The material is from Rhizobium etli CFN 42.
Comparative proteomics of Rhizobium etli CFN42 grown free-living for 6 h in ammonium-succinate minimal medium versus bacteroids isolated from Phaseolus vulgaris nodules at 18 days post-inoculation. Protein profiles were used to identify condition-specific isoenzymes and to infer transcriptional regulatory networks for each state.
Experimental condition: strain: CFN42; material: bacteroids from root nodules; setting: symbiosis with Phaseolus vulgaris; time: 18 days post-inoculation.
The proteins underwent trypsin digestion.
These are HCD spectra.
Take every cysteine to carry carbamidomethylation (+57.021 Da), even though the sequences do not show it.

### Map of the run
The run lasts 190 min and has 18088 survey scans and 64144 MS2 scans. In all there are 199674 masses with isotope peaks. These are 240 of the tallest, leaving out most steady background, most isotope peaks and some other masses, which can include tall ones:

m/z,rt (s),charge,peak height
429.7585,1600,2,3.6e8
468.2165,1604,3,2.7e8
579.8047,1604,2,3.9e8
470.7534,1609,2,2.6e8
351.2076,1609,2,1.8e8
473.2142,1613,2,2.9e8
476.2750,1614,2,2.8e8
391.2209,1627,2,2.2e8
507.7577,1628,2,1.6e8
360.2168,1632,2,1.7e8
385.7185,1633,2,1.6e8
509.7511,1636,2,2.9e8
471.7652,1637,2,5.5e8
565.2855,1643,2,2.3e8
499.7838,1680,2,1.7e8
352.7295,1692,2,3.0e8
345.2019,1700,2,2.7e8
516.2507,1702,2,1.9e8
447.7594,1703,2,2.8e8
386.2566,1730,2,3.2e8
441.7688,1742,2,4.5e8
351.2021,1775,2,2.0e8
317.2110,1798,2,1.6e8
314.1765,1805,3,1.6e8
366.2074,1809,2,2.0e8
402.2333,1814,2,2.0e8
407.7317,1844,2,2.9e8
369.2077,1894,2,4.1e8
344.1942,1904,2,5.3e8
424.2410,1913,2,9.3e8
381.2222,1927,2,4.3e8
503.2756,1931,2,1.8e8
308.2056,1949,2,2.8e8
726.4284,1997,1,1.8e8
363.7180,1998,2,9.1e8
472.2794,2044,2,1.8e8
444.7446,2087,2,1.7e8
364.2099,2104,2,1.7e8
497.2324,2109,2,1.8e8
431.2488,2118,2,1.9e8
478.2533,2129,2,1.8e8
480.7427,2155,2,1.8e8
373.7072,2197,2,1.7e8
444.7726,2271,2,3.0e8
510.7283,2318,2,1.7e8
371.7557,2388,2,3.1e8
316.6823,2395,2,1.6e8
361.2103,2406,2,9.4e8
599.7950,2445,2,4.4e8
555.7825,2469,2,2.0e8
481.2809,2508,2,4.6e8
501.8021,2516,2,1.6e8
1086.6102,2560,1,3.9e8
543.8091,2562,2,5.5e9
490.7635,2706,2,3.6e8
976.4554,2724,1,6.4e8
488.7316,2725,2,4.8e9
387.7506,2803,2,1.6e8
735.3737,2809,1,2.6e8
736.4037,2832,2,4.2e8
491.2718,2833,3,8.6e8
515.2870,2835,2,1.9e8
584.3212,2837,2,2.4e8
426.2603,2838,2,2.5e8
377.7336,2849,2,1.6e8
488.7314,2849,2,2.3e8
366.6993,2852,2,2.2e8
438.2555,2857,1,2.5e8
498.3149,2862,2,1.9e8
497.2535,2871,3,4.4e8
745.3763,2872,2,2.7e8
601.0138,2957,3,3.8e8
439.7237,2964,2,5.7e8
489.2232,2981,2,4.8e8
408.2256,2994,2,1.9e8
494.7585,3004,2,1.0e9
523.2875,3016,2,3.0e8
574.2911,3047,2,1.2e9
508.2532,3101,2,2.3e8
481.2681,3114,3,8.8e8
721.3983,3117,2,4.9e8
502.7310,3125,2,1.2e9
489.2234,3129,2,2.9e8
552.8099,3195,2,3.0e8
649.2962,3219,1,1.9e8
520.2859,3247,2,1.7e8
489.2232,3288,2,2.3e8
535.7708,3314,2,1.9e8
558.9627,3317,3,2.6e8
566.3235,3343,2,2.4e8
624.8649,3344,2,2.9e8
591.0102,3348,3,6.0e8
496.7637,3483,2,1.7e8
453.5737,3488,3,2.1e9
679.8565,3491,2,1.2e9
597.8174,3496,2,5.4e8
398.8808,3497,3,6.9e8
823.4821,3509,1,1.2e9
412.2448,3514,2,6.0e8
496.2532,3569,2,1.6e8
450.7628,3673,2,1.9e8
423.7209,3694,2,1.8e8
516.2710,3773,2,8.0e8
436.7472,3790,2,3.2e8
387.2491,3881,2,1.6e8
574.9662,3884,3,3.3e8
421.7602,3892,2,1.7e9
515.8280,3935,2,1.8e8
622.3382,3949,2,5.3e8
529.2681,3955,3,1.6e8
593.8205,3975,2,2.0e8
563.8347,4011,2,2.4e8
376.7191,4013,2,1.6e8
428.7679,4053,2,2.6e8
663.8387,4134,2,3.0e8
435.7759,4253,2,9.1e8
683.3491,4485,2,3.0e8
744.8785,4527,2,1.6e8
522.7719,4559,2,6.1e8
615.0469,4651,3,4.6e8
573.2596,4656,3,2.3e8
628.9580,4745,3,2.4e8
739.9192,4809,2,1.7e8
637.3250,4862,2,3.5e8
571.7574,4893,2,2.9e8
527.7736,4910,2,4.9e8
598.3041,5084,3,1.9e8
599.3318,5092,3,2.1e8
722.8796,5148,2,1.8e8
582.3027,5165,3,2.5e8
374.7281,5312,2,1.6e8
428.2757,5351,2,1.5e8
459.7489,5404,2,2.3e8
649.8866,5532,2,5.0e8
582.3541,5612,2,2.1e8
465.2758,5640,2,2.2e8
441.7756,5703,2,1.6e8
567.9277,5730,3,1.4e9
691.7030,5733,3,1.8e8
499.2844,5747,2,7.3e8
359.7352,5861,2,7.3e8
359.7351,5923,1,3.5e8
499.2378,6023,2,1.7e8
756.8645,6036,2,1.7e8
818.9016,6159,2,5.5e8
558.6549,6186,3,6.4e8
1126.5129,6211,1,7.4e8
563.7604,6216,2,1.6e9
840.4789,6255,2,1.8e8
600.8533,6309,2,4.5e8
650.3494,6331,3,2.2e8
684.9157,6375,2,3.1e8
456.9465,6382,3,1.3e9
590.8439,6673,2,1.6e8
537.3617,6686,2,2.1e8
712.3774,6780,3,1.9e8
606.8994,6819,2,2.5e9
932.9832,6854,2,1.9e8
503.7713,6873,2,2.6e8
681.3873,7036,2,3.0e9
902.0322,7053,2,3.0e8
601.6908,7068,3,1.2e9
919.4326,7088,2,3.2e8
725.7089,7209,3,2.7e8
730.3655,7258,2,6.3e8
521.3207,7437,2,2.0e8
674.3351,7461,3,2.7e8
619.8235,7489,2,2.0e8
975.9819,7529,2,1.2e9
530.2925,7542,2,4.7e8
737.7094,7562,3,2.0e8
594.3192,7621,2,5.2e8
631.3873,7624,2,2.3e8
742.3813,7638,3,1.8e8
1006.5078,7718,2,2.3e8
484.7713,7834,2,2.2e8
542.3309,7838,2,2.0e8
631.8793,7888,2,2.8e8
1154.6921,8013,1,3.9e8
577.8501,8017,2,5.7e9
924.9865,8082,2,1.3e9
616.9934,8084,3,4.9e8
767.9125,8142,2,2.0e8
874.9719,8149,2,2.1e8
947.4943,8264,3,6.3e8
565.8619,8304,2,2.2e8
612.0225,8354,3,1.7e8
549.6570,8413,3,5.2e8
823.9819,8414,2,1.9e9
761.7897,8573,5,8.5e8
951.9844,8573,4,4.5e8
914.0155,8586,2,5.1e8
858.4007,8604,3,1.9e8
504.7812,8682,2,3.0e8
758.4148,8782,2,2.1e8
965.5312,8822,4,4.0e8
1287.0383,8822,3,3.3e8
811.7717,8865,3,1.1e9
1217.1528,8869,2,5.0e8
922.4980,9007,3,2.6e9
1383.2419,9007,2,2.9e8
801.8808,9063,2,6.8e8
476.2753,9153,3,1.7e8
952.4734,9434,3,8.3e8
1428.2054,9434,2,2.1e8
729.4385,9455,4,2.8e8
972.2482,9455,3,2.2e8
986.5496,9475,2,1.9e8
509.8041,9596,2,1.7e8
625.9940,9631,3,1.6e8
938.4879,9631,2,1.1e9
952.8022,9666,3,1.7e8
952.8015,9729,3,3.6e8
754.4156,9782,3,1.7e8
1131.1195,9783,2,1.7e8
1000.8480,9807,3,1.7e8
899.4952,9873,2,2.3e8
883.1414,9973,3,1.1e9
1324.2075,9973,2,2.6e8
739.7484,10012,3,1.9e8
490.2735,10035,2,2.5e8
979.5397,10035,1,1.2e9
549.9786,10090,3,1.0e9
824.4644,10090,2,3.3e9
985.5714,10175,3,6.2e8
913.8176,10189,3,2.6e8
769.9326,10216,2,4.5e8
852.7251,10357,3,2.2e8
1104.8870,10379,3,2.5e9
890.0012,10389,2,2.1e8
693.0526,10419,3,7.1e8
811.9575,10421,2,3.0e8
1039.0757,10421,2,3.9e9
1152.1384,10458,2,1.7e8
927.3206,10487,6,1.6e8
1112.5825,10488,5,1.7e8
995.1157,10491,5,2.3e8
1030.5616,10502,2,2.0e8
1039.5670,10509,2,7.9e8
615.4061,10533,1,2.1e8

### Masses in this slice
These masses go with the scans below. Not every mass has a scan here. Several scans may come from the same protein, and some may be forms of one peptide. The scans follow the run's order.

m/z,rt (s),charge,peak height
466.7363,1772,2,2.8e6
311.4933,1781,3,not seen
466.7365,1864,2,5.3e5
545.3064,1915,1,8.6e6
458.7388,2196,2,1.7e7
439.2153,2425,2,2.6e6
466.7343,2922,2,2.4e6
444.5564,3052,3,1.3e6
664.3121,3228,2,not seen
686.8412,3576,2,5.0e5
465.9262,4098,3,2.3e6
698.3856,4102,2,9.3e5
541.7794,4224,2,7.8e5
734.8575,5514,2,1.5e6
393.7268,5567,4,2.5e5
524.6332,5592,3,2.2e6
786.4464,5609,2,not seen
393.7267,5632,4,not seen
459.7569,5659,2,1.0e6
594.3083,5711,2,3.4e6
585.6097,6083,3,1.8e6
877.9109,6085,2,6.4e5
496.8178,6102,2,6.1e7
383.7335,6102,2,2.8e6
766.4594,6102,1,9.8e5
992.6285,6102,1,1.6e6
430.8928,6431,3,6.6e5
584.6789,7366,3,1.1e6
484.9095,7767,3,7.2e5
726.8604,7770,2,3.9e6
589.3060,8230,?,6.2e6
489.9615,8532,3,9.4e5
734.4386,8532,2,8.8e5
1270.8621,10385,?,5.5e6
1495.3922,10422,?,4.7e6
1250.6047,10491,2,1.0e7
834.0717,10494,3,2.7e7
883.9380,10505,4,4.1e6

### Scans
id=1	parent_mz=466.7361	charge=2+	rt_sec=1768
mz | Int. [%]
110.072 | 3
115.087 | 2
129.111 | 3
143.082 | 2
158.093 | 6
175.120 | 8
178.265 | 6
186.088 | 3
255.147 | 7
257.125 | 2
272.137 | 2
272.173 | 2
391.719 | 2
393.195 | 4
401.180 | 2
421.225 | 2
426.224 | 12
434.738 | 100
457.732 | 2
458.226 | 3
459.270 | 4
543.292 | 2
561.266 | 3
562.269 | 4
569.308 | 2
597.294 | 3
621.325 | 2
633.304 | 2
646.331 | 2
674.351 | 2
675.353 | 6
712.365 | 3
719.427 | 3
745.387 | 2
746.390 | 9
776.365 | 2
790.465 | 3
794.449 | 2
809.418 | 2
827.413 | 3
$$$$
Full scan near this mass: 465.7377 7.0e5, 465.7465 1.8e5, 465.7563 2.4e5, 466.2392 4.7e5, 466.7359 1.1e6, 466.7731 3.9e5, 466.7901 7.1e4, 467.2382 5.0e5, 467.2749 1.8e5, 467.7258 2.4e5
Sequences that fit:
#1 RDEM[Oxidation]IPR [90%]
Matched peaks: 434.738 precursor-CH4SO++, 175.120 y1, 255.147 y2-NH3, 158.093 y1-NH3, 712.365 y6-CH4SO, 458.226 precursor-NH3++, 457.732 precursor-H2O++, 272.173 y2, 401.180 b3, 272.137 b2, 776.365 y6

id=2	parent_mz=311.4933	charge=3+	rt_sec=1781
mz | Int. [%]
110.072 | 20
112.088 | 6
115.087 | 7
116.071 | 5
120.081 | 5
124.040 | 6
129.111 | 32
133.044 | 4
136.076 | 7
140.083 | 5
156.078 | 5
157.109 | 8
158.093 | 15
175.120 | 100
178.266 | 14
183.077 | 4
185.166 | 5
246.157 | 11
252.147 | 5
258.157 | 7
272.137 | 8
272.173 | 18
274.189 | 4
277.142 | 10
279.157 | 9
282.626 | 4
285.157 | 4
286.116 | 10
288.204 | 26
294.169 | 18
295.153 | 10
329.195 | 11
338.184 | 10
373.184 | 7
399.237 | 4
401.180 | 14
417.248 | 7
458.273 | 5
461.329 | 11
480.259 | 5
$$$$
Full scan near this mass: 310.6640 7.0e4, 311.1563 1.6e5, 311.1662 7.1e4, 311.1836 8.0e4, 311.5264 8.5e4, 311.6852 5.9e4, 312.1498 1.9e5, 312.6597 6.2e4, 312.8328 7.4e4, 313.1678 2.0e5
Same neutral mass as scan 1, in a different charge state and at about the same time. The peaks in common include that scan's b2, b3, y1 and y2.
Sequences that fit:
#1 RDEM[Oxidation]IPR [90%]
Matched peaks: 175.120 y1, 129.111 a1, 272.173 y2, 158.093 y1-NH3, 401.180 b3, 157.109 y1-H2O, 272.137 b2, 373.184 a3, 112.088 immonium R-NH3

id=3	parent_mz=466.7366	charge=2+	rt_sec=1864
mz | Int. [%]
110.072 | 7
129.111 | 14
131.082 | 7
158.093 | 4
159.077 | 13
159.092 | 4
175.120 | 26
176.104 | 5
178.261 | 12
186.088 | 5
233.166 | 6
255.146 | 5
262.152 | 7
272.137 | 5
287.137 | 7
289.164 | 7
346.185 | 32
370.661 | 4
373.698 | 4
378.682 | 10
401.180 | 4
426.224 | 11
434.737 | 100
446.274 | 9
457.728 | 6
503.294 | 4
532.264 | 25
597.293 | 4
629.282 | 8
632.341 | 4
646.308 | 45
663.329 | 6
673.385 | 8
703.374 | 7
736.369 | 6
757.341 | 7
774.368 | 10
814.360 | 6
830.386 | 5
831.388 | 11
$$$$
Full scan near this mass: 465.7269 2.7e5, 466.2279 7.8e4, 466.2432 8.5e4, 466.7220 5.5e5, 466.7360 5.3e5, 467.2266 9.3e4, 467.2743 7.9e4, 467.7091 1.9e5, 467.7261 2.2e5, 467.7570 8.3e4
Same neutral mass as scan 2, at another charge. Shared peaks include that scan's b2, b3 and y1.
Sequences that fit:
#1 RDEM[Oxidation]IPR [90%]
Matched peaks: 434.737 precursor-CH4SO++, 175.120 y1, 457.728 precursor-H2O++, 255.146 y2-NH3, 272.137 b2, 158.093 y1-NH3, 401.180 b3
Looks chimeric with: TGQNWGNR/2 at m/z 466.72, with 159.077 b2, 287.137 b3, 289.164 y2, 346.185 y3, 532.264 y4, 646.308 y5, 774.368 y6, 831.388 y7

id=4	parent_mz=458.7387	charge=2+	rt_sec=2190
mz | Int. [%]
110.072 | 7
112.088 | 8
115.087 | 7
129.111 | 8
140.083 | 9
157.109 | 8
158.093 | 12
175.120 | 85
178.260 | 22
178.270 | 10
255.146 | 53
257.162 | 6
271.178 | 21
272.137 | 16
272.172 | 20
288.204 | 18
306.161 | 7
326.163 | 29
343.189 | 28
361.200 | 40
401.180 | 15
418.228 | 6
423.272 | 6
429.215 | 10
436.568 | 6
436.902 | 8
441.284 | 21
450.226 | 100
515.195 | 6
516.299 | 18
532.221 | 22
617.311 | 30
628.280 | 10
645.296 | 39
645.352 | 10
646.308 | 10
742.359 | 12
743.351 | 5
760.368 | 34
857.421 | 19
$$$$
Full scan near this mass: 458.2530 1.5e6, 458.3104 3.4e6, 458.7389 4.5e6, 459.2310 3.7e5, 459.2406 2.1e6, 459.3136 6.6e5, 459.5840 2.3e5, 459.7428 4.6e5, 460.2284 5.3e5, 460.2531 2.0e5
Relative to scan 1, this peptide measures about 15.99 Da lighter. Recurring here: that scan's b2, b3, y1 and y2. Shifted by that mass: scan 1's y6 to 760.368.
Sequences that fit:
#1 RDEMIPR [99%]
Matched peaks: 450.226 precursor-NH3++, 175.120 y1, 255.146 y2-NH3, 760.368 y6, 532.221 b4, 272.172 y2, 516.299 y4, 272.137 b2, 401.180 b3, 742.359 b6, 158.093 y1-NH3, 628.280 b5-NH3, 112.088 immonium R-NH3, 157.109 y1-H2O, 515.195 b4-NH3

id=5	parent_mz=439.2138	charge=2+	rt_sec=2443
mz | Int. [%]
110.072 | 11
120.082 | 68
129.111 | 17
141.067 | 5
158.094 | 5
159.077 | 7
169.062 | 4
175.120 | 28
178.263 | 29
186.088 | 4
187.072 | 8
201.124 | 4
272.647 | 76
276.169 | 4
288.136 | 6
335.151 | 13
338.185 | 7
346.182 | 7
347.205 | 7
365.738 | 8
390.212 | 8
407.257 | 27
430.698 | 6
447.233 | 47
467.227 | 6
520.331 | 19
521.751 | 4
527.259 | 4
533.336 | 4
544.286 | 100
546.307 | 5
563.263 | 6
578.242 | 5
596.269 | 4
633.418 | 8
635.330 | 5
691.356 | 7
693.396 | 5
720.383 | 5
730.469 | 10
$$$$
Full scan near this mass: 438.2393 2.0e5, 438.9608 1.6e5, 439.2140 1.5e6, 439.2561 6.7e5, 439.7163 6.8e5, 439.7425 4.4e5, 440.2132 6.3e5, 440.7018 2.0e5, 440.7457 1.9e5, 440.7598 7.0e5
Sequences that fit:
#1 ADFPGGSAR [90%]
Matched peaks: 544.286 y6, 272.647 y6++, 120.082 immonium F, 447.233 y5, 175.120 y1, 390.212 y4, 187.072 b2, 691.356 y7, 159.077 a2, 346.182 y7++, 430.698 precursor-NH3++, 158.094 y1-NH3, 169.062 b2-H2O, 527.259 y6-NH3

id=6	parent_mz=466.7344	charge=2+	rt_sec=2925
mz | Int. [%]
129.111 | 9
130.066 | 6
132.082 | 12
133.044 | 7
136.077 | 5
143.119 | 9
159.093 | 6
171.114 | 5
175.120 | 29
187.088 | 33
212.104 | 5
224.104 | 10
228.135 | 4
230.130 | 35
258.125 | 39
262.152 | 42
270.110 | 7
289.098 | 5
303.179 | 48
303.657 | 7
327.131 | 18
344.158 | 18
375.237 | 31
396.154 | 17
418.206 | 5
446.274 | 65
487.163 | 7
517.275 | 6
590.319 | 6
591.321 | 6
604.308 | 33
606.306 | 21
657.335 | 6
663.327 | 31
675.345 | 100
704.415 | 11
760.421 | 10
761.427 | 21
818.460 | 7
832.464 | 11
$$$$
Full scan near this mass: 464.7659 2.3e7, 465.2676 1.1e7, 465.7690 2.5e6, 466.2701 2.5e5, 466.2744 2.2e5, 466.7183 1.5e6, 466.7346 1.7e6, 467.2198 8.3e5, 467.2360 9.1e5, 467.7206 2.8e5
Sequences that fit:
#1 AWASVDQR [99%]
Matched peaks: 675.345 y6, 303.179 y2, 258.125 b2, 230.130 a2, 604.308 y5, 175.120 y1, 657.335 y6-H2O, 517.275 y4, 159.093 immonium W, 418.206 y3

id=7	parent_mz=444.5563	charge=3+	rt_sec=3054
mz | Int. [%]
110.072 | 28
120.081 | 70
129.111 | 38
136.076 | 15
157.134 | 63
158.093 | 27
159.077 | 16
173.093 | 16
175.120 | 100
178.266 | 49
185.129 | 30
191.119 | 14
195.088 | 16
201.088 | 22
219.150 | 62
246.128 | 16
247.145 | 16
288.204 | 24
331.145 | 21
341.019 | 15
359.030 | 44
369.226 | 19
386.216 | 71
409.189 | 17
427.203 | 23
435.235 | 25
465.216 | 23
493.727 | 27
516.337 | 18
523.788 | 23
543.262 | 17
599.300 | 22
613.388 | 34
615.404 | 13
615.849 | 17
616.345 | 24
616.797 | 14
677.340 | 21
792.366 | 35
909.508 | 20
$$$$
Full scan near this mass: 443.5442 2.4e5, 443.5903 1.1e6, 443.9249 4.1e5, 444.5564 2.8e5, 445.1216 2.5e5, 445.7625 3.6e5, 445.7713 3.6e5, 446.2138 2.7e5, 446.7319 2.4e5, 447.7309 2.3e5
Sequences that fit:
#1 VFVGHDYQPGGR [99%]
Matched peaks: 175.120 y1, 386.216 y4, 120.081 immonium F, 219.150 a2, 792.366 y7, 110.072 immonium H, 493.727 y9++, 158.093 y1-NH3, 465.216 y8++, 677.340 y6, 543.262 y10++, 247.145 b2, 195.088 int(GH), 136.076 immonium Y, 616.797 y11++

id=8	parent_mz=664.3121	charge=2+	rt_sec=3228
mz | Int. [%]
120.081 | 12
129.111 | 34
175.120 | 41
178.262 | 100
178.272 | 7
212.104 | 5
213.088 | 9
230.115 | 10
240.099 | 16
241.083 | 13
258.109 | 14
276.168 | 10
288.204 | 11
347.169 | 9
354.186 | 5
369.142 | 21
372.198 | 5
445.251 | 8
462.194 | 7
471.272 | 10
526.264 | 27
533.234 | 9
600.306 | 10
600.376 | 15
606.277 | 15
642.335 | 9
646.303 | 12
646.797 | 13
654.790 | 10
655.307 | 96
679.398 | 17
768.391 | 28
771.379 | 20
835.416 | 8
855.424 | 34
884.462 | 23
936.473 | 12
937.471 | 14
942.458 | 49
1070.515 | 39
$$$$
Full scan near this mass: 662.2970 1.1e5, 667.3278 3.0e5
Sequences that fit:
#1 QEQSSLESYTR [99%]
Matched peaks: 655.307 y5, 942.458 y8, 175.120 y1, 1070.515 y9, 855.424 y7, 768.391 y6, 526.264 y4, 369.142 b3-NH3, 240.099 b2-H2O, 258.109 b2, 241.083 b2-NH3, 276.168 y2, 230.115 a2

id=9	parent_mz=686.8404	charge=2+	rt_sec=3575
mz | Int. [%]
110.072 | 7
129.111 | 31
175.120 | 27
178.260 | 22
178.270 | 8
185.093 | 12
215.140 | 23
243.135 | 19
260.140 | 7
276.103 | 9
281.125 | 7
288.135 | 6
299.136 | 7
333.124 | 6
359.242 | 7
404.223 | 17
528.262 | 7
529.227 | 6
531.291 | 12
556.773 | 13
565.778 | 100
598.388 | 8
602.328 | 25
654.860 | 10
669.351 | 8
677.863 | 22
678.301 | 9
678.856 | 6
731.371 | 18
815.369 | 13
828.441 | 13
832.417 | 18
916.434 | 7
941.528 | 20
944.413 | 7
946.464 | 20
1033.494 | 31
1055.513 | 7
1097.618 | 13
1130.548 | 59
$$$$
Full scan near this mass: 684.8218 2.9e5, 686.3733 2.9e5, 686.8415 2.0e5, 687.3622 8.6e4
Sequences that fit:
#1 IEPSNTEAGDLAR [99%]
Matched peaks: 565.778 y11++, 1130.548 y11, 1033.494 y10, 175.120 y1, 602.328 y6, 215.140 a2, 946.464 y9, 243.135 b2, 731.371 y7, 832.417 y8, 556.773 y11-H2O++, 185.093 int(PS), 531.291 y5, 299.136 int(PSN), 359.242 y3, 281.125 int(PSN-H2O), 529.227 int(PSNTE)

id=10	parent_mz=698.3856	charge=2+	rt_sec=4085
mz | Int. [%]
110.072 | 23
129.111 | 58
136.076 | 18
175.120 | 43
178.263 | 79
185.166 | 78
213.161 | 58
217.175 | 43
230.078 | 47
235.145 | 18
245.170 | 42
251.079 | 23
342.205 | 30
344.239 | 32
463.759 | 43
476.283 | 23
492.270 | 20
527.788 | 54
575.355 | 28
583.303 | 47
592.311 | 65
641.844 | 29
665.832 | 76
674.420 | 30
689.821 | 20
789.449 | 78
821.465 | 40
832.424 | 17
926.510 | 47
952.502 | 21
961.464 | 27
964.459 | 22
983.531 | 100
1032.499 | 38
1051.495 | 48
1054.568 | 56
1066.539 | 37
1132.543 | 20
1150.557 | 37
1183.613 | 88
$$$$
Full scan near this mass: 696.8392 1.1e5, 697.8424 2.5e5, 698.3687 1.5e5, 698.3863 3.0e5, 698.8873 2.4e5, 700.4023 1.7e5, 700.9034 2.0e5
Sequences that fit:
#1 LVEAGHDVVTISR [99%]
Matched peaks: 983.531 y9, 1183.613 y11, 185.166 a2, 789.449 y7, 592.311 y11++, 213.161 b2, 1054.568 y10, 527.788 y10++, 926.510 y8, 583.303 y11-H2O++, 463.759 y8++, 175.120 y1, 342.205 b3, 674.420 y6, 641.844 y12++, 575.355 y5, 110.072 immonium H, 476.283 y4, 492.270 y9++

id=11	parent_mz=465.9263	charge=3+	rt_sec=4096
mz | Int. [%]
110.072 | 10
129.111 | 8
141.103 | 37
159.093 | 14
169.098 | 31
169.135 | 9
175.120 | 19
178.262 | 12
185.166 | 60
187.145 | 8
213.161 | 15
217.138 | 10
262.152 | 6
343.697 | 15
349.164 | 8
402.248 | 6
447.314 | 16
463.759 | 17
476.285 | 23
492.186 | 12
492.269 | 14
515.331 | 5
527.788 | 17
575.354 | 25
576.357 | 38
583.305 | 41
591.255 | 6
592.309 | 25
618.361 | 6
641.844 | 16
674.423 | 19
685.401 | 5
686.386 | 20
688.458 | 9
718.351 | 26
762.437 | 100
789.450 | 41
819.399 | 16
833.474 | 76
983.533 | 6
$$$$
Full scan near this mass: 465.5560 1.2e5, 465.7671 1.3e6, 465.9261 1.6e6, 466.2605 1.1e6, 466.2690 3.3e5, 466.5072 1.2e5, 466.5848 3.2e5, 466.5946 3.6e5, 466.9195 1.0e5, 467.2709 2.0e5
Same neutral mass as scan 10, at another charge and at about the same time. Shared peaks include that scan's y6, y7, y8++, y9, y9++, y10++, y11++ and y12++.
Sequences that fit:
#1 LVEAGHDVVTISR [99%]
Matched peaks: 185.166 a2, 789.450 y7, 583.305 y11-H2O++, 592.309 y11++, 575.354 y5, 476.285 y4, 175.120 y1, 674.423 y6, 527.788 y10++, 463.759 y8++, 641.844 y12++, 213.161 b2, 492.269 y9++, 110.072 immonium H, 983.533 y9, 262.152 y2

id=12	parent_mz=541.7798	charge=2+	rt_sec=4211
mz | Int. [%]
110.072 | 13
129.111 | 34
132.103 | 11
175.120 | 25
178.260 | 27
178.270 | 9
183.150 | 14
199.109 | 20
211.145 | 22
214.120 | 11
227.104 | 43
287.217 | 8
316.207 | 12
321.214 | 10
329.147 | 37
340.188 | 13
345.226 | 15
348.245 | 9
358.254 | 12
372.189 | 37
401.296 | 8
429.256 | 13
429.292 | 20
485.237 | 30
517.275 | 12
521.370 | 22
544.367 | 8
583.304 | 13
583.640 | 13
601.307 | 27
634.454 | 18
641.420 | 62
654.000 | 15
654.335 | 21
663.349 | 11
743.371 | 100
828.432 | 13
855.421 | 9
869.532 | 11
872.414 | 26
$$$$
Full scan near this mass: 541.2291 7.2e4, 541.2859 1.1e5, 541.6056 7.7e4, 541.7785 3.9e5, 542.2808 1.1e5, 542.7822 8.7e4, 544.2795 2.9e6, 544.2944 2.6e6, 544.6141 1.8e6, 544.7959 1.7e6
Sequences that fit:
#1 LPEPEGN[Deamidated]GLR [98%]
Matched peaks: 743.371 y7, 372.189 y7++, 485.237 y9++, 872.414 y8, 175.120 y1, 211.145 b2, 345.226 y3, 183.150 a2, 340.188 b3, 517.275 y5

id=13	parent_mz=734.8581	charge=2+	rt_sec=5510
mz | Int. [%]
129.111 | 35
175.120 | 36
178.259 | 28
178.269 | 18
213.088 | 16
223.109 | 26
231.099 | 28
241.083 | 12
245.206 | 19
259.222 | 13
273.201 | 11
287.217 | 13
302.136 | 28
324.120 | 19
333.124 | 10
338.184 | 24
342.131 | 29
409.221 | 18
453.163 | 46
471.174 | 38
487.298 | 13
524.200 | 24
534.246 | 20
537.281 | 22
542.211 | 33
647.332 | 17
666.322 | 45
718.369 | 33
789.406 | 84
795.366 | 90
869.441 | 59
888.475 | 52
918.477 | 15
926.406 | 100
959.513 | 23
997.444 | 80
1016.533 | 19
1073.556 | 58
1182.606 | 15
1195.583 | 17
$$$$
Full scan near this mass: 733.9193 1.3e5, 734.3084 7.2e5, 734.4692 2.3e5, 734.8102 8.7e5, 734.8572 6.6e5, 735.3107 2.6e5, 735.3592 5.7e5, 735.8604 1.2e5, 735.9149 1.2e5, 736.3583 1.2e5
Sequences that fit:
#1 FTM[Oxidation]GGAVAALACQR [99%]
Matched peaks: 789.406 y7, 1073.556 y11, 888.475 y8, 175.120 y1, 718.369 y6, 959.513 y9, 537.281 y11++, 534.246 y4, 1016.533 y10, 647.332 y5, 333.124 int(M[Oxidation]GGA)

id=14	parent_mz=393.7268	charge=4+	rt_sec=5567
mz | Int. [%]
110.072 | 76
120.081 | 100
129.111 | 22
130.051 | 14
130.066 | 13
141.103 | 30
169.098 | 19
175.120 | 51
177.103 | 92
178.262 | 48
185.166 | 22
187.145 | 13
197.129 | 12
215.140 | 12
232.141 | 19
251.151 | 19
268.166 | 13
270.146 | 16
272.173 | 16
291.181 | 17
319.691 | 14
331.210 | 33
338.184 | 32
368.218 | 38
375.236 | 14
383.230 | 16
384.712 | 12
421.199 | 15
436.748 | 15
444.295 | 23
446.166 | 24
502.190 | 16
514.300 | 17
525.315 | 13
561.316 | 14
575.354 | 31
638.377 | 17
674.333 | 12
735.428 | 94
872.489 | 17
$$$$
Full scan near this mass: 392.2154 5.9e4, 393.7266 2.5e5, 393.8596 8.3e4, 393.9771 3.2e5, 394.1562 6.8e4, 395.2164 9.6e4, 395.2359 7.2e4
Sequences that fit:
#1 GFPATIIHPGHIVGR [99%]
Matched peaks: 120.081 immonium F, 735.428 y7, 177.103 a2, 110.072 immonium H, 175.120 y1, 368.218 y7++, 331.210 y3, 141.103 int(PA-CO), 444.295 y4, 232.141 y2, 169.098 int(PA), 251.151 int(IH), 872.489 y8, 638.377 y6, 291.181 y5++, 383.230 int(PATI), 270.146 int(PAT), 436.748 y8++, 561.316 int(PGHIVG), 319.691 y6++, 187.145 int(TI-CO), 215.140 int(TI), 197.129 int(TI-H2O)

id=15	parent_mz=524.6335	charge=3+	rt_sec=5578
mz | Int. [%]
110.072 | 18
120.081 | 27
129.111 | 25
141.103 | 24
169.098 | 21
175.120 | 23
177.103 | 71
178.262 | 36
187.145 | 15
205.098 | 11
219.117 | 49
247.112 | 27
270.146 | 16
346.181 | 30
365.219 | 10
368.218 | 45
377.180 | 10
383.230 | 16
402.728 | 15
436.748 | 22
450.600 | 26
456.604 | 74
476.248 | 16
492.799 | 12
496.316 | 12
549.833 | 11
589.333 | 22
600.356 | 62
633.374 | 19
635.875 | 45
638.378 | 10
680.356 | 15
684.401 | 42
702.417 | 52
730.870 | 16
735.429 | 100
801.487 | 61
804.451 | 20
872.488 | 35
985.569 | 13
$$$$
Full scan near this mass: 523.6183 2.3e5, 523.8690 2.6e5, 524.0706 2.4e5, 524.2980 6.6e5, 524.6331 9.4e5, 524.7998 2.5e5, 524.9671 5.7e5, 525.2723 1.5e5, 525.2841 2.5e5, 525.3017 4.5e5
Same neutral mass as scan 14, at another charge and at about the same time. Recurring here: that scan's y1, y6, y7, y7++, y8 and y8++.
Sequences that fit:
#1 GFPATIIHPGHIVGR [99%]
Matched peaks: 735.429 y7, 456.604 y13+++, 177.103 a2, 600.356 y11++, 635.875 y12++, 368.218 y7++, 684.401 y13++, 872.488 y8, 120.081 immonium F, 141.103 int(PA-CO), 175.120 y1, 436.748 y8++, 169.098 int(PA), 633.374 int(PATIIH), 110.072 immonium H, 383.230 int(PATI), 270.146 int(PAT), 985.569 y9, 496.316 int(PATII), 549.833 y10++, 205.098 b2, 638.378 y6

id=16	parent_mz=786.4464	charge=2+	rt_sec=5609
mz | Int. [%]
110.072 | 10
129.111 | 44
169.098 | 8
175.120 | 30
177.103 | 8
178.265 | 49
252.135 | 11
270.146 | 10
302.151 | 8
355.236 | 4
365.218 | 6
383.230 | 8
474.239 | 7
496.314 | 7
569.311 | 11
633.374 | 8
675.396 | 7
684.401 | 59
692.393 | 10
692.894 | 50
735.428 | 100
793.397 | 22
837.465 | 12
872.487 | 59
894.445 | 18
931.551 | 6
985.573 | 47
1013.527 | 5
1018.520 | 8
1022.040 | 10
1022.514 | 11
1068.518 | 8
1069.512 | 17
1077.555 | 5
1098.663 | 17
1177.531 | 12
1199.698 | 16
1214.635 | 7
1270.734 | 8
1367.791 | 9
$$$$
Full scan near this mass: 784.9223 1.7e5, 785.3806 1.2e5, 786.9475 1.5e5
The same neutral mass as scan 14, in a different charge state. Shared peaks include scan 14's y1, y7 and y8.
Sequences that fit:
#1 GFPATIIHPGHIVGR [99%]
Matched peaks: 735.428 y7, 684.401 y13++, 872.487 y8, 985.573 y9, 175.120 y1, 1098.663 y10, 1199.698 y11, 837.465 b8, 569.311 b6-H2O, 252.135 int(PAT-H2O), 110.072 immonium H, 270.146 int(PAT), 1367.791 y13, 302.151 b3, 383.230 int(PATI), 1270.734 y12, 633.374 int(PATIIH), 177.103 a2, 169.098 int(PA), 675.396 y13-H2O++, 496.314 int(PATII), 474.239 b5

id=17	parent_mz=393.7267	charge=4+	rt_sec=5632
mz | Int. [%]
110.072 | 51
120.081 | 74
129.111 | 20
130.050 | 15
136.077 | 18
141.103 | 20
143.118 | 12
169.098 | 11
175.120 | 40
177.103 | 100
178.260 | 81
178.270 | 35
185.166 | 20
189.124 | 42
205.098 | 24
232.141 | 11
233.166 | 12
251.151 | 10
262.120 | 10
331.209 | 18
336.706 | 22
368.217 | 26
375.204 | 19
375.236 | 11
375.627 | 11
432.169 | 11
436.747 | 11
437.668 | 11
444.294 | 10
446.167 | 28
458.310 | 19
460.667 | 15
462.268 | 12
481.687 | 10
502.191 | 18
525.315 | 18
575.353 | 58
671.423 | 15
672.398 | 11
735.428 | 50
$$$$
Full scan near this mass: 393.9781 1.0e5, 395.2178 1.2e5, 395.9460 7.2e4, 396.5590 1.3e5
The same precursor as scan 14. The peaks in common include scan 14's y1, y2, y3, y4, y7, y7++ and y8++.
Sequences that fit:
#1 GFPATIIHPGHIVGR [99%]
Matched peaks: 177.103 a2, 120.081 immonium F, 110.072 immonium H, 735.428 y7, 175.120 y1, 368.217 y7++, 205.098 b2, 141.103 int(PA-CO), 331.209 y3, 436.747 y8++, 169.098 int(PA), 232.141 y2, 251.151 int(IH), 444.294 y4

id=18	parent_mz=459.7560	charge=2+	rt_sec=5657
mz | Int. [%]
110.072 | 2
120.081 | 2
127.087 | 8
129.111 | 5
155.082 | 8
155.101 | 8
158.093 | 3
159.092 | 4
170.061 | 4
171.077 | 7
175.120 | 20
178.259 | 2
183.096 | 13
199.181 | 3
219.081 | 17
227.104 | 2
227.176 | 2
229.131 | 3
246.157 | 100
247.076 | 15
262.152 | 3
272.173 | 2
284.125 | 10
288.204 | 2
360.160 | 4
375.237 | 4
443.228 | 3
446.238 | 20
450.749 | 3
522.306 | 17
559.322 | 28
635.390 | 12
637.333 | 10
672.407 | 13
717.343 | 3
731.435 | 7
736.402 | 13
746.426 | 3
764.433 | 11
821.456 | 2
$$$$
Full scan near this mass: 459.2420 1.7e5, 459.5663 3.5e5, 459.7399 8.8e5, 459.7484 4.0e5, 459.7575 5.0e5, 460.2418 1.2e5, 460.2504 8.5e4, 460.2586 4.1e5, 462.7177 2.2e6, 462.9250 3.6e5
Sequences that fit:
#1 GPQ[Deamidated]IFLSR [99%]
Matched peaks: 175.120 y1, 522.306 y4, 635.390 y5, 764.433 y6, 284.125 b3, 155.082 b2, 127.087 a2, 375.237 y3, 262.152 y2, 450.749 precursor-H2O++, 746.426 y6-H2O, 158.093 y1-NH3, 120.081 immonium F

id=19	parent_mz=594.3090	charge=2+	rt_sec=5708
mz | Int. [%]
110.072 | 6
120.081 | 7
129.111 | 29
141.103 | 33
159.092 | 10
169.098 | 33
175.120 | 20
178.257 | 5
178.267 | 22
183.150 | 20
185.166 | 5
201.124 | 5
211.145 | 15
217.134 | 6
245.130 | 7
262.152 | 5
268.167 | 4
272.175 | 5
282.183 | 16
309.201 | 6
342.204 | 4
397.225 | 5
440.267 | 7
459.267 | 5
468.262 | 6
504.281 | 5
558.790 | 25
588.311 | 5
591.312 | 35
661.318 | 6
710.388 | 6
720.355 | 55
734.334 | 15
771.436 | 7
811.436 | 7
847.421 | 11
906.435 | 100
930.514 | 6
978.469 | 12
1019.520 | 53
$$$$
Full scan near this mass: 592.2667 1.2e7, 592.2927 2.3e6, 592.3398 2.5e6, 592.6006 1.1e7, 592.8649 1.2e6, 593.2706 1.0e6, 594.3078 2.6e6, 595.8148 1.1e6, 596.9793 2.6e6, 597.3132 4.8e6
Sequences that fit:
#1 APLWESTVER [99%]
Matched peaks: 906.435 y7, 720.355 y6, 1019.520 y8, 591.312 y5, 141.103 a2, 169.098 b2, 558.790 y9++, 175.120 y1, 183.150 int(PL-CO), 282.183 b3, 211.145 int(PL), 159.092 immonium W, 440.267 a4, 468.262 b4, 397.225 int(PLW), 201.124 int(TV), 504.281 y4

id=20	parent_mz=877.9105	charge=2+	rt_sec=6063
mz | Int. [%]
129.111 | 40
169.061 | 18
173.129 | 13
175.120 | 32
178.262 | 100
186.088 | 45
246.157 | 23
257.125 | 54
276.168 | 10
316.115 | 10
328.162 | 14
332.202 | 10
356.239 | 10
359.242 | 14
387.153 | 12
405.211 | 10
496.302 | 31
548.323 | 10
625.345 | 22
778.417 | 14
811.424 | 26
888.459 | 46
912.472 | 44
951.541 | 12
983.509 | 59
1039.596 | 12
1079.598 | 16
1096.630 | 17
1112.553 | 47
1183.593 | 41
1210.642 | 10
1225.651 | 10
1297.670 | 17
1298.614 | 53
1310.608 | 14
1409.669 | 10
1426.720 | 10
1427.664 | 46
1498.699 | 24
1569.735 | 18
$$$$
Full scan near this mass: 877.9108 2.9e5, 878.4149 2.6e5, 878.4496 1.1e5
Sequences that fit:
#1 GQAAEDAEATWEHIAR [99%]
Matched peaks: 983.509 y8, 257.125 b3, 1298.614 y11, 1112.553 y9, 1427.664 y12, 186.088 b2, 912.472 y7, 1183.593 y10, 175.120 y1, 496.302 y4, 811.424 y6, 1498.699 y13, 246.157 y2, 625.345 y5, 169.061 b2-NH3, 1569.735 y14, 359.242 y3, 328.162 b4, 387.153 int(AAED), 316.115 int(AED)

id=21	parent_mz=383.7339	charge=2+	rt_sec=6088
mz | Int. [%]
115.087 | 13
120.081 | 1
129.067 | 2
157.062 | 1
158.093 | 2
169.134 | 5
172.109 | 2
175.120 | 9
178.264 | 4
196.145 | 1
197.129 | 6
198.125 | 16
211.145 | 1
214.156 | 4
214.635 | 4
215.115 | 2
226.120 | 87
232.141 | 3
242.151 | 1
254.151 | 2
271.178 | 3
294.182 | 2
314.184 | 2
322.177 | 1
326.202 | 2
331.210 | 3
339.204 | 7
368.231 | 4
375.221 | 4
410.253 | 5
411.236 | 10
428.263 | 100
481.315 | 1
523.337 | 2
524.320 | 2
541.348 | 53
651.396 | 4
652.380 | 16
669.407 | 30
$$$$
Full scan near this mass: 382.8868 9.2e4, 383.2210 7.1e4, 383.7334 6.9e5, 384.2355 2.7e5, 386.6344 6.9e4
Sequences that fit:
#1 PQIPVGR [99%]
Matched peaks: 428.263 y4, 226.120 b2, 541.348 y5, 669.407 y6, 198.125 a2, 652.380 y6-NH3, 411.236 y4-NH3, 175.120 y1, 339.204 b3, 197.129 int(PV), 410.253 y4-H2O, 169.134 int(PV-CO), 214.635 y4++, 214.156 int(QI-CO), 375.221 precursor-NH3++, 232.141 y2, 331.210 y3, 271.178 y5++, 215.115 y2-NH3, 524.320 y5-NH3, 158.093 y1-NH3, 254.151 int(PVG), 314.184 y3-NH3, 242.151 int(QI), 211.145 int(IP), 322.177 b3-NH3

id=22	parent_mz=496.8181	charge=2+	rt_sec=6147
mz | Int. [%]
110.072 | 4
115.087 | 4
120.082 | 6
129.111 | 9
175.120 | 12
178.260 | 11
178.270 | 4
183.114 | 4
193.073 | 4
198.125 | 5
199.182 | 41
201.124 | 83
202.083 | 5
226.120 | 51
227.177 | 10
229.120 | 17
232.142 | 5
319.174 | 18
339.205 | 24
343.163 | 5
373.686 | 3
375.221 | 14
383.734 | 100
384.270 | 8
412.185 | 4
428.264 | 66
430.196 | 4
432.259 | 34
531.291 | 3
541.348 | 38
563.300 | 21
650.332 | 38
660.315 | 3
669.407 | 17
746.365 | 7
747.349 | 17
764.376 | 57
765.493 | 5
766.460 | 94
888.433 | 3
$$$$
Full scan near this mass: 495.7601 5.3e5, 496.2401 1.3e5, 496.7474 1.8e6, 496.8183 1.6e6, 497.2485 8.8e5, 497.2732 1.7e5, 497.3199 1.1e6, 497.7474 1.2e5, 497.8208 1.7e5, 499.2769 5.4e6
Against scan 21, the neutral mass is about 226.17 Da heavier. The two peak together, so the shorter may have broken off the longer in the ion source. Shared peaks include that scan's y1, y2, y4, y5 and y6.
Sequences that fit:
#1 IIPQIPVGR [99%]
Matched peaks: 383.734 y7++, 766.460 y7, 428.264 y4, 226.120 int(PQ), 199.182 a2, 541.348 y5, 339.205 int(IPQ), 669.407 y6, 375.221 y7-NH3++, 175.120 y1, 227.177 b2, 232.142 y2, 198.125 int(PQ-CO)
Looks chimeric with: DLNSMLSGR/2 at m/z 496.75, with 229.120 b2, 319.174 y3, 343.163 b3, 430.196 b4, 432.259 y4, 563.300 y5, 650.332 y6, 764.376 y7

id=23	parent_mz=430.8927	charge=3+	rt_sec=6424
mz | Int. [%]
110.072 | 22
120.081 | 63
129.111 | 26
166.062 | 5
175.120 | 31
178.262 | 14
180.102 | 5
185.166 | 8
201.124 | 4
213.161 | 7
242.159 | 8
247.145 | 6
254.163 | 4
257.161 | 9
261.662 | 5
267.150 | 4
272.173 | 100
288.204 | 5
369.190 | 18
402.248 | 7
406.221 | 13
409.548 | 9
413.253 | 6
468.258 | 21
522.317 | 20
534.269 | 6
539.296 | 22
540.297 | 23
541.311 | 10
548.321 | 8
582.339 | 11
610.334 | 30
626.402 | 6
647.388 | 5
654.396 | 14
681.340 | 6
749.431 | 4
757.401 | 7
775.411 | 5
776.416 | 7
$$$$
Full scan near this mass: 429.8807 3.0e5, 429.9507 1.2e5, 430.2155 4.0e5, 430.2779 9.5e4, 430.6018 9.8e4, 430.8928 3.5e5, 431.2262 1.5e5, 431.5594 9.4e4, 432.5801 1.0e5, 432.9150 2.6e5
Sequences that fit:
#1 RPDVAAFFDPR [99%]
Matched peaks: 272.173 y2, 120.081 immonium F, 175.120 y1, 610.334 b6, 539.296 b5, 468.258 b4, 369.190 b3, 582.339 a6, 757.401 b7, 534.269 y4, 681.340 y5, 254.163 b2

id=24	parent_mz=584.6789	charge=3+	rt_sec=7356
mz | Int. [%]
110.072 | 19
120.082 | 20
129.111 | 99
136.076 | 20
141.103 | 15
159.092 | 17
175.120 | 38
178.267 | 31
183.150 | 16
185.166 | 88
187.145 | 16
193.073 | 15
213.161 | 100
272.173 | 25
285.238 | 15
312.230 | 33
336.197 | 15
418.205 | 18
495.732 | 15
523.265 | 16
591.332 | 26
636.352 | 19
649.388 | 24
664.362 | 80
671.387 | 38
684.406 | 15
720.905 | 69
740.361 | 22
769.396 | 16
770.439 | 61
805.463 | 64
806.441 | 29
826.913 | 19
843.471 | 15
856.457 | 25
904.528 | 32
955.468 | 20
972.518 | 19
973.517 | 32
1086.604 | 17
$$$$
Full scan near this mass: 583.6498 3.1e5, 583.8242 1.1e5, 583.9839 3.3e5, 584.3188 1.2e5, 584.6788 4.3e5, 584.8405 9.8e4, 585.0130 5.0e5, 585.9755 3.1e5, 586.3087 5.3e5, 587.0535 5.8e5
Sequences that fit:
#1 VLVIGATGHVGTYLVPR [90%]
Matched peaks: 213.161 b2, 185.166 a2, 664.362 y13++, 720.905 y14++, 805.463 y7, 770.439 y15++, 175.120 y1, 312.230 b3, 904.528 y8, 591.332 y11-H2O++, 272.173 y2, 136.076 immonium Y, 110.072 immonium H

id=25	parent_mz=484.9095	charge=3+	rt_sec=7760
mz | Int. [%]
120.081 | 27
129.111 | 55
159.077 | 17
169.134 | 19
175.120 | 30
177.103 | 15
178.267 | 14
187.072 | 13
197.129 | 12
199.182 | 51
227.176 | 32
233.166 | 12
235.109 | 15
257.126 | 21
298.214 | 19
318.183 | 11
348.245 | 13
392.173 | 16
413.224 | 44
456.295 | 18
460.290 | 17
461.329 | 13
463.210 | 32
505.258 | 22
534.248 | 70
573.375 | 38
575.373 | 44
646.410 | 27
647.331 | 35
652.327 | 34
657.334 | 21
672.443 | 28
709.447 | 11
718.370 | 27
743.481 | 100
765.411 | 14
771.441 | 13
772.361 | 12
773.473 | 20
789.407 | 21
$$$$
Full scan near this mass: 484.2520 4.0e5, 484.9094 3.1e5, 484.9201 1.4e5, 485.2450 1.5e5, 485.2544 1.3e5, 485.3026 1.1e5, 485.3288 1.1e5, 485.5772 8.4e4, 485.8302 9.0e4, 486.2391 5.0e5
Relative to scan 13, the neutral mass is about 15.99 Da lighter. Recurring here: that scan's y1, y4, y5, y6 and y7.
Sequences that fit:
#1 FTMGGAVAALACQR [90%]
Matched peaks: 534.248 y4, 647.331 y5, 463.210 y3, 175.120 y1, 120.081 immonium F, 718.370 y6, 789.407 y7
Looks chimeric with: LLAVLLTAR/2 at m/z 485.33, with 227.176 b2, 298.214 b3, 460.290 y4, 573.375 y5, 672.443 y6, 743.481 y7

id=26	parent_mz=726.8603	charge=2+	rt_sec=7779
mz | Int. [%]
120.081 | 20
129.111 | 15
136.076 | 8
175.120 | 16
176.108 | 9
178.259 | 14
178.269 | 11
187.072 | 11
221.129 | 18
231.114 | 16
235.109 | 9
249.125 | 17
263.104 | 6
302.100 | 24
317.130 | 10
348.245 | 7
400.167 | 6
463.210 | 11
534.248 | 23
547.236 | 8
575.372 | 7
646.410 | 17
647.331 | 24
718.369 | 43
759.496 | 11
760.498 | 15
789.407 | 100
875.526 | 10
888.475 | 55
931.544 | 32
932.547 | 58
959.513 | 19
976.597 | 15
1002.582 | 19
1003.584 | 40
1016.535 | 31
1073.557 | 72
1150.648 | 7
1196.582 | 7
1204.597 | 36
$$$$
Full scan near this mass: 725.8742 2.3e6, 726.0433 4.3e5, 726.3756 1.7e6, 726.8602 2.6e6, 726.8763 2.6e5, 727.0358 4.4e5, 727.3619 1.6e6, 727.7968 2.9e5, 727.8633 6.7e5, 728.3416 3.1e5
The same neutral mass as scan 25, at another charge and at about the same time. Recurring here: scan 25's y1, y3, y4, y5, y6 and y7.
Sequences that fit:
#1 FTMGGAVAALACQR [99%]
Matched peaks: 789.407 y7, 1073.557 y11, 888.475 y8, 718.369 y6, 1204.597 y12, 1016.535 y10, 647.331 y5, 534.248 y4, 120.081 immonium F, 959.513 y9, 221.129 a2, 249.125 b2, 175.120 y1, 231.114 b2-H2O, 463.210 y3, 317.130 int(MGGA), 547.236 b6-H2O

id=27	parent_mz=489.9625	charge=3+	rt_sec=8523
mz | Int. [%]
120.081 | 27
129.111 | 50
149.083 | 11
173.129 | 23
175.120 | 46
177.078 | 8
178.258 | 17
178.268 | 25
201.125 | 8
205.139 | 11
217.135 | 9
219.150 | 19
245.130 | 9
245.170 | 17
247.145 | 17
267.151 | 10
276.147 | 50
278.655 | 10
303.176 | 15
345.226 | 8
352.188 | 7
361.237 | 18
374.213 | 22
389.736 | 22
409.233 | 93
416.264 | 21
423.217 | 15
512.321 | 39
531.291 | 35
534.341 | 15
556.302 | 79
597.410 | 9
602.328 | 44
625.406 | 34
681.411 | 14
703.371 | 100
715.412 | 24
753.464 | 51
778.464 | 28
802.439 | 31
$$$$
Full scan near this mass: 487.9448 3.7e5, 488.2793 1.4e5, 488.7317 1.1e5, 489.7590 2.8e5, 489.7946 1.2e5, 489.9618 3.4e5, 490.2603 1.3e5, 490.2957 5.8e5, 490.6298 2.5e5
Sequences that fit:
#1 RLELLQIADAVAR [99%]
Matched peaks: 753.464 b6, 175.120 y1, 602.328 y6, 512.321 b4, 531.291 y5, 625.406 b5, 715.412 y7, 416.264 y4, 597.410 a5, 345.226 y3

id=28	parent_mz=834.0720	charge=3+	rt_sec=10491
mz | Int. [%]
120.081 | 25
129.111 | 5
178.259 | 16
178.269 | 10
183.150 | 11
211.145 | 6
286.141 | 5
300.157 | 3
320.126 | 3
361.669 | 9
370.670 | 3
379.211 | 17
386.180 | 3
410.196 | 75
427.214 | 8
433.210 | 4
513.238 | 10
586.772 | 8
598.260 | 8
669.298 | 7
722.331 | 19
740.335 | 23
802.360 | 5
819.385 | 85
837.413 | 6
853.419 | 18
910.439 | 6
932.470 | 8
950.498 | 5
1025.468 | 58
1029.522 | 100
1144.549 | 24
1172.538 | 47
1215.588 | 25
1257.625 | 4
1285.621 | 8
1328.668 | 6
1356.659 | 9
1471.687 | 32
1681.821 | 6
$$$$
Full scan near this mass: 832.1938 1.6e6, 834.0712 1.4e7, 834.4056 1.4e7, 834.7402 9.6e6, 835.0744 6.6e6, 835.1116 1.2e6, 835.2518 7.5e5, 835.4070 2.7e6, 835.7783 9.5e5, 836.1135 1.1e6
Sequences that fit:
#1 DRNPDAALGDFIADPLPPMDFGR [99%]
Matched peaks: 1029.522 y9, 819.385 y7, 410.196 y7++, 1025.468 b10, 1172.538 b11, 1471.687 b14, 1215.588 y11, 120.081 immonium F, 1144.549 y10, 740.335 b7, 722.331 y6, 853.419 b8, 379.211 y3, 183.150 int(PL-CO), 513.238 b10++, 1356.659 b13, 361.669 y6++, 598.260 b5, 932.470 y8, 427.214 b8++, 586.772 b11++, 1285.621 b12, 669.298 b6, 211.145 int(PL), 1681.821 b16, 910.439 b9, 1328.668 y12, 802.360 y7-NH3, 286.141 int(LGD), 1257.625 a12, 433.210 int(LGDF), 300.157 int(IAD), 370.670 b7++, 386.180 b3, 320.126 int(GDF)

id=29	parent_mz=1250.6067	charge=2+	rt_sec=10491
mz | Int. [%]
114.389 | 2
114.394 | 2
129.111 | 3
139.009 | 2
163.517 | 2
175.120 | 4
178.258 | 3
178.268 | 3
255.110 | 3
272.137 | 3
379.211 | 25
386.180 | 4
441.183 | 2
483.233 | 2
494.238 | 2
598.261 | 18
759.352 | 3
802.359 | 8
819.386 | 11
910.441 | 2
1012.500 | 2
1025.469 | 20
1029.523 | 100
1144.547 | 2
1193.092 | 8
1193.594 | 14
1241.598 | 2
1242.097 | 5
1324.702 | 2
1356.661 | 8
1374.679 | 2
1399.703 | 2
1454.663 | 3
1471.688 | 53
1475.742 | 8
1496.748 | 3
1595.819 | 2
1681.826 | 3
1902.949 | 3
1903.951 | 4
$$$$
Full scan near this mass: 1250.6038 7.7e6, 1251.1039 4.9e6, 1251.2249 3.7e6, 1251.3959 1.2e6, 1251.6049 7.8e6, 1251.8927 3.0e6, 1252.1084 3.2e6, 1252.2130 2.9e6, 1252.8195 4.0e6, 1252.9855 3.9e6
The same neutral mass as scan 28, at another charge and at about the same time. Recurring here: scan 28's b10, b13, b14, b16, y3, y7, y9 and y10.
Sequences that fit:
#1 DRNPDAALGDFIADPLPPMDFGR [99%]
Matched peaks: 1029.523 y9, 1471.688 b14, 379.211 y3, 1025.469 b10, 598.261 b5, 1193.594 y22++ iso1, 819.386 y7, 1193.092 y22++, 1475.742 y13, 1356.661 b13, 802.359 y7-NH3, 1242.097 precursor-NH3++, 386.180 b3, 1903.951 y18 iso1, 175.120 y1, 1681.826 b16, 255.110 b2-NH3, 1902.949 y18, 1454.663 b14-NH3, 272.137 b2, 910.441 b9, 441.183 int(PPMD), 483.233 b4, 1012.500 y9-NH3, 494.238 y4, 1241.598 precursor-H2O++, 1144.547 y10

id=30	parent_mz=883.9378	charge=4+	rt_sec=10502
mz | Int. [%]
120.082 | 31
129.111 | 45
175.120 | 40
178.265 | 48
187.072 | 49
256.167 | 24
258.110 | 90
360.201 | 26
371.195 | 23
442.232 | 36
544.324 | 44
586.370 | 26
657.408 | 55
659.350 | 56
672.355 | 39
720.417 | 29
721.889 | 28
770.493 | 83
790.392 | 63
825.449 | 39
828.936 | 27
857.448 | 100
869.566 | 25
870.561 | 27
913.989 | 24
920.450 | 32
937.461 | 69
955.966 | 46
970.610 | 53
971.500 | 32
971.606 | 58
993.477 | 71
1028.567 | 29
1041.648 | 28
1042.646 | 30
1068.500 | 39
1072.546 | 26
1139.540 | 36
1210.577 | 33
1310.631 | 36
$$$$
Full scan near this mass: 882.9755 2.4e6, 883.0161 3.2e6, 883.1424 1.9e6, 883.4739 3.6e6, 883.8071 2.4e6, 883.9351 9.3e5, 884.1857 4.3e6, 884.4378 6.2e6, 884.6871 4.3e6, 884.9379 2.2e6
Sequences that fit:
#1 GEALALPNFGLETVHHVHADDVAAMFMDAIANR [90%]
Matched peaks: 258.110 b3, 993.477 y27+++, 937.461 y8, 790.392 y7, 659.350 y6, 187.072 b2, 544.324 y5, 175.120 y1, 1068.500 y9, 1310.631 y24++, 442.232 b5, 1139.540 y10, 1210.577 y11, 120.082 immonium F, 360.201 y3, 256.167 int(ALA), 371.195 b4

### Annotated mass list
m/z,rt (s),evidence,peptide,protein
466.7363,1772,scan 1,RDEM[Oxidation]IPR,nusA
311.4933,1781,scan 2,RDEM[Oxidation]IPR,nusA
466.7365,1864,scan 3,RDEM[Oxidation]IPR,nusA
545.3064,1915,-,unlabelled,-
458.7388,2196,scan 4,RDEMIPR,nusA
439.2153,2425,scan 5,ADFPGGSAR,Hypothetical conserved protein (Q2K0K9)
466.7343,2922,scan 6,AWASVDQR,Hypothetical conserved protein (Q2K998)
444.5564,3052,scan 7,VFVGHDYQPGGR,Hypothetical conserved protein (Q2K0K9)
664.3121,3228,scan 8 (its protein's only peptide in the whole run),QEQSSLESYTR,diguanylate cyclase (Q2K7M0) (rests on one peptide)
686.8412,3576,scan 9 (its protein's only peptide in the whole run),IEPSNTEAGDLAR,Hypothetical conserved protein (Q2JZI9) (rests on one peptide)
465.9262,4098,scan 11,LVEAGHDVVTISR,Hypothetical conserved protein (Q2K998)
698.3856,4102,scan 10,LVEAGHDVVTISR,Hypothetical conserved protein (Q2K998)
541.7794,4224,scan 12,LPEPEGN[Deamidated]GLR,Hypothetical conserved protein (Q2K0K9)
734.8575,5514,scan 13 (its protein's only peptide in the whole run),FTM[Oxidation]GGAVAALACQR,RHE_CH01853 (or a close relative) (rests on one peptide)
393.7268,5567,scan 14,GFPATIIHPGHIVGR,Hypothetical conserved protein (Q2K998)
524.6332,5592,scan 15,GFPATIIHPGHIVGR,Hypothetical conserved protein (Q2K998)
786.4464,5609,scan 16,GFPATIIHPGHIVGR,Hypothetical conserved protein (Q2K998)
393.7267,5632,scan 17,GFPATIIHPGHIVGR,Hypothetical conserved protein (Q2K998)
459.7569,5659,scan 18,GPQ[Deamidated]IFLSR,nusA
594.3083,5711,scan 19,APLWESTVER,Hypothetical conserved protein (Q2K0K9)
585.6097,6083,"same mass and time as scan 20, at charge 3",GQAAEDAEATWEHIAR,Hypothetical conserved protein (Q2K998)
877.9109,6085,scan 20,GQAAEDAEATWEHIAR,Hypothetical conserved protein (Q2K998)
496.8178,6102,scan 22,IIPQIPVGR,phbB
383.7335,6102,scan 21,PQIPVGR,phbB
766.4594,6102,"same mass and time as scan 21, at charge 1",PQIPVGR,phbB
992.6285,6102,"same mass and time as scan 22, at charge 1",IIPQIPVGR,phbB
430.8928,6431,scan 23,RPDVAAFFDPR,Hypothetical conserved protein (Q2K0K9)
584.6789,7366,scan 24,VLVIGATGHVGTYLVPR,Hypothetical conserved protein (Q2K998)
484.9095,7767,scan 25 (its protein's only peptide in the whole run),FTMGGAVAALACQR,RHE_CH01853 (or a close relative) (rests on one peptide)
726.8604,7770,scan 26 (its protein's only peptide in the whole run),FTMGGAVAALACQR,RHE_CH01853 (or a close relative) (rests on one peptide)
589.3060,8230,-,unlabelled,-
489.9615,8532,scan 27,RLELLQIADAVAR,nusA
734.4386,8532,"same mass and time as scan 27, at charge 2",RLELLQIADAVAR,nusA
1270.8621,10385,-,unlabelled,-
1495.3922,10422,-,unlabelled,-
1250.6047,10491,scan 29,DRNPDAALGDFIADPLPPMDFGR,nusA
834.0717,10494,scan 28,DRNPDAALGDFIADPLPPMDFGR,nusA
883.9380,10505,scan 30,GEALALPNFGLETVHHVHADDVAAMFMDAIANR,Hypothetical conserved protein (Q2K998)

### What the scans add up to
- Scans 1, 2, 3, 4, 18, 27, 28 and 29: 4 peptides of Transcription termination/antitermination protein NusA (nusA, Q2KDZ3). These scans cover residues 7-19, 87-109, 168-174 and 196-203 of its 533 residues.
- Scans 5, 7, 12, 19 and 23: 5 peptides of Hypothetical conserved protein (RHE_PE00220, Q2K0K9). These scans cover residues 28-38, 199-207, 225-246 and 293-302 of its 317 residues.
- Scans 6, 10, 11, 14, 15, 16, 17, 20, 24 and 30: 6 peptides of Hypothetical conserved protein (RHE_CH01793, Q2K998). These scans cover residues 3-32, 43-50, 148-162, 184-216 and 262-277 of its 317 residues.
- Scans 21 and 22: 2 peptides of Acetoacetyl-CoA reductase protein (phbB, Q2K323). These scans cover residues 197-205 of its 241 residues.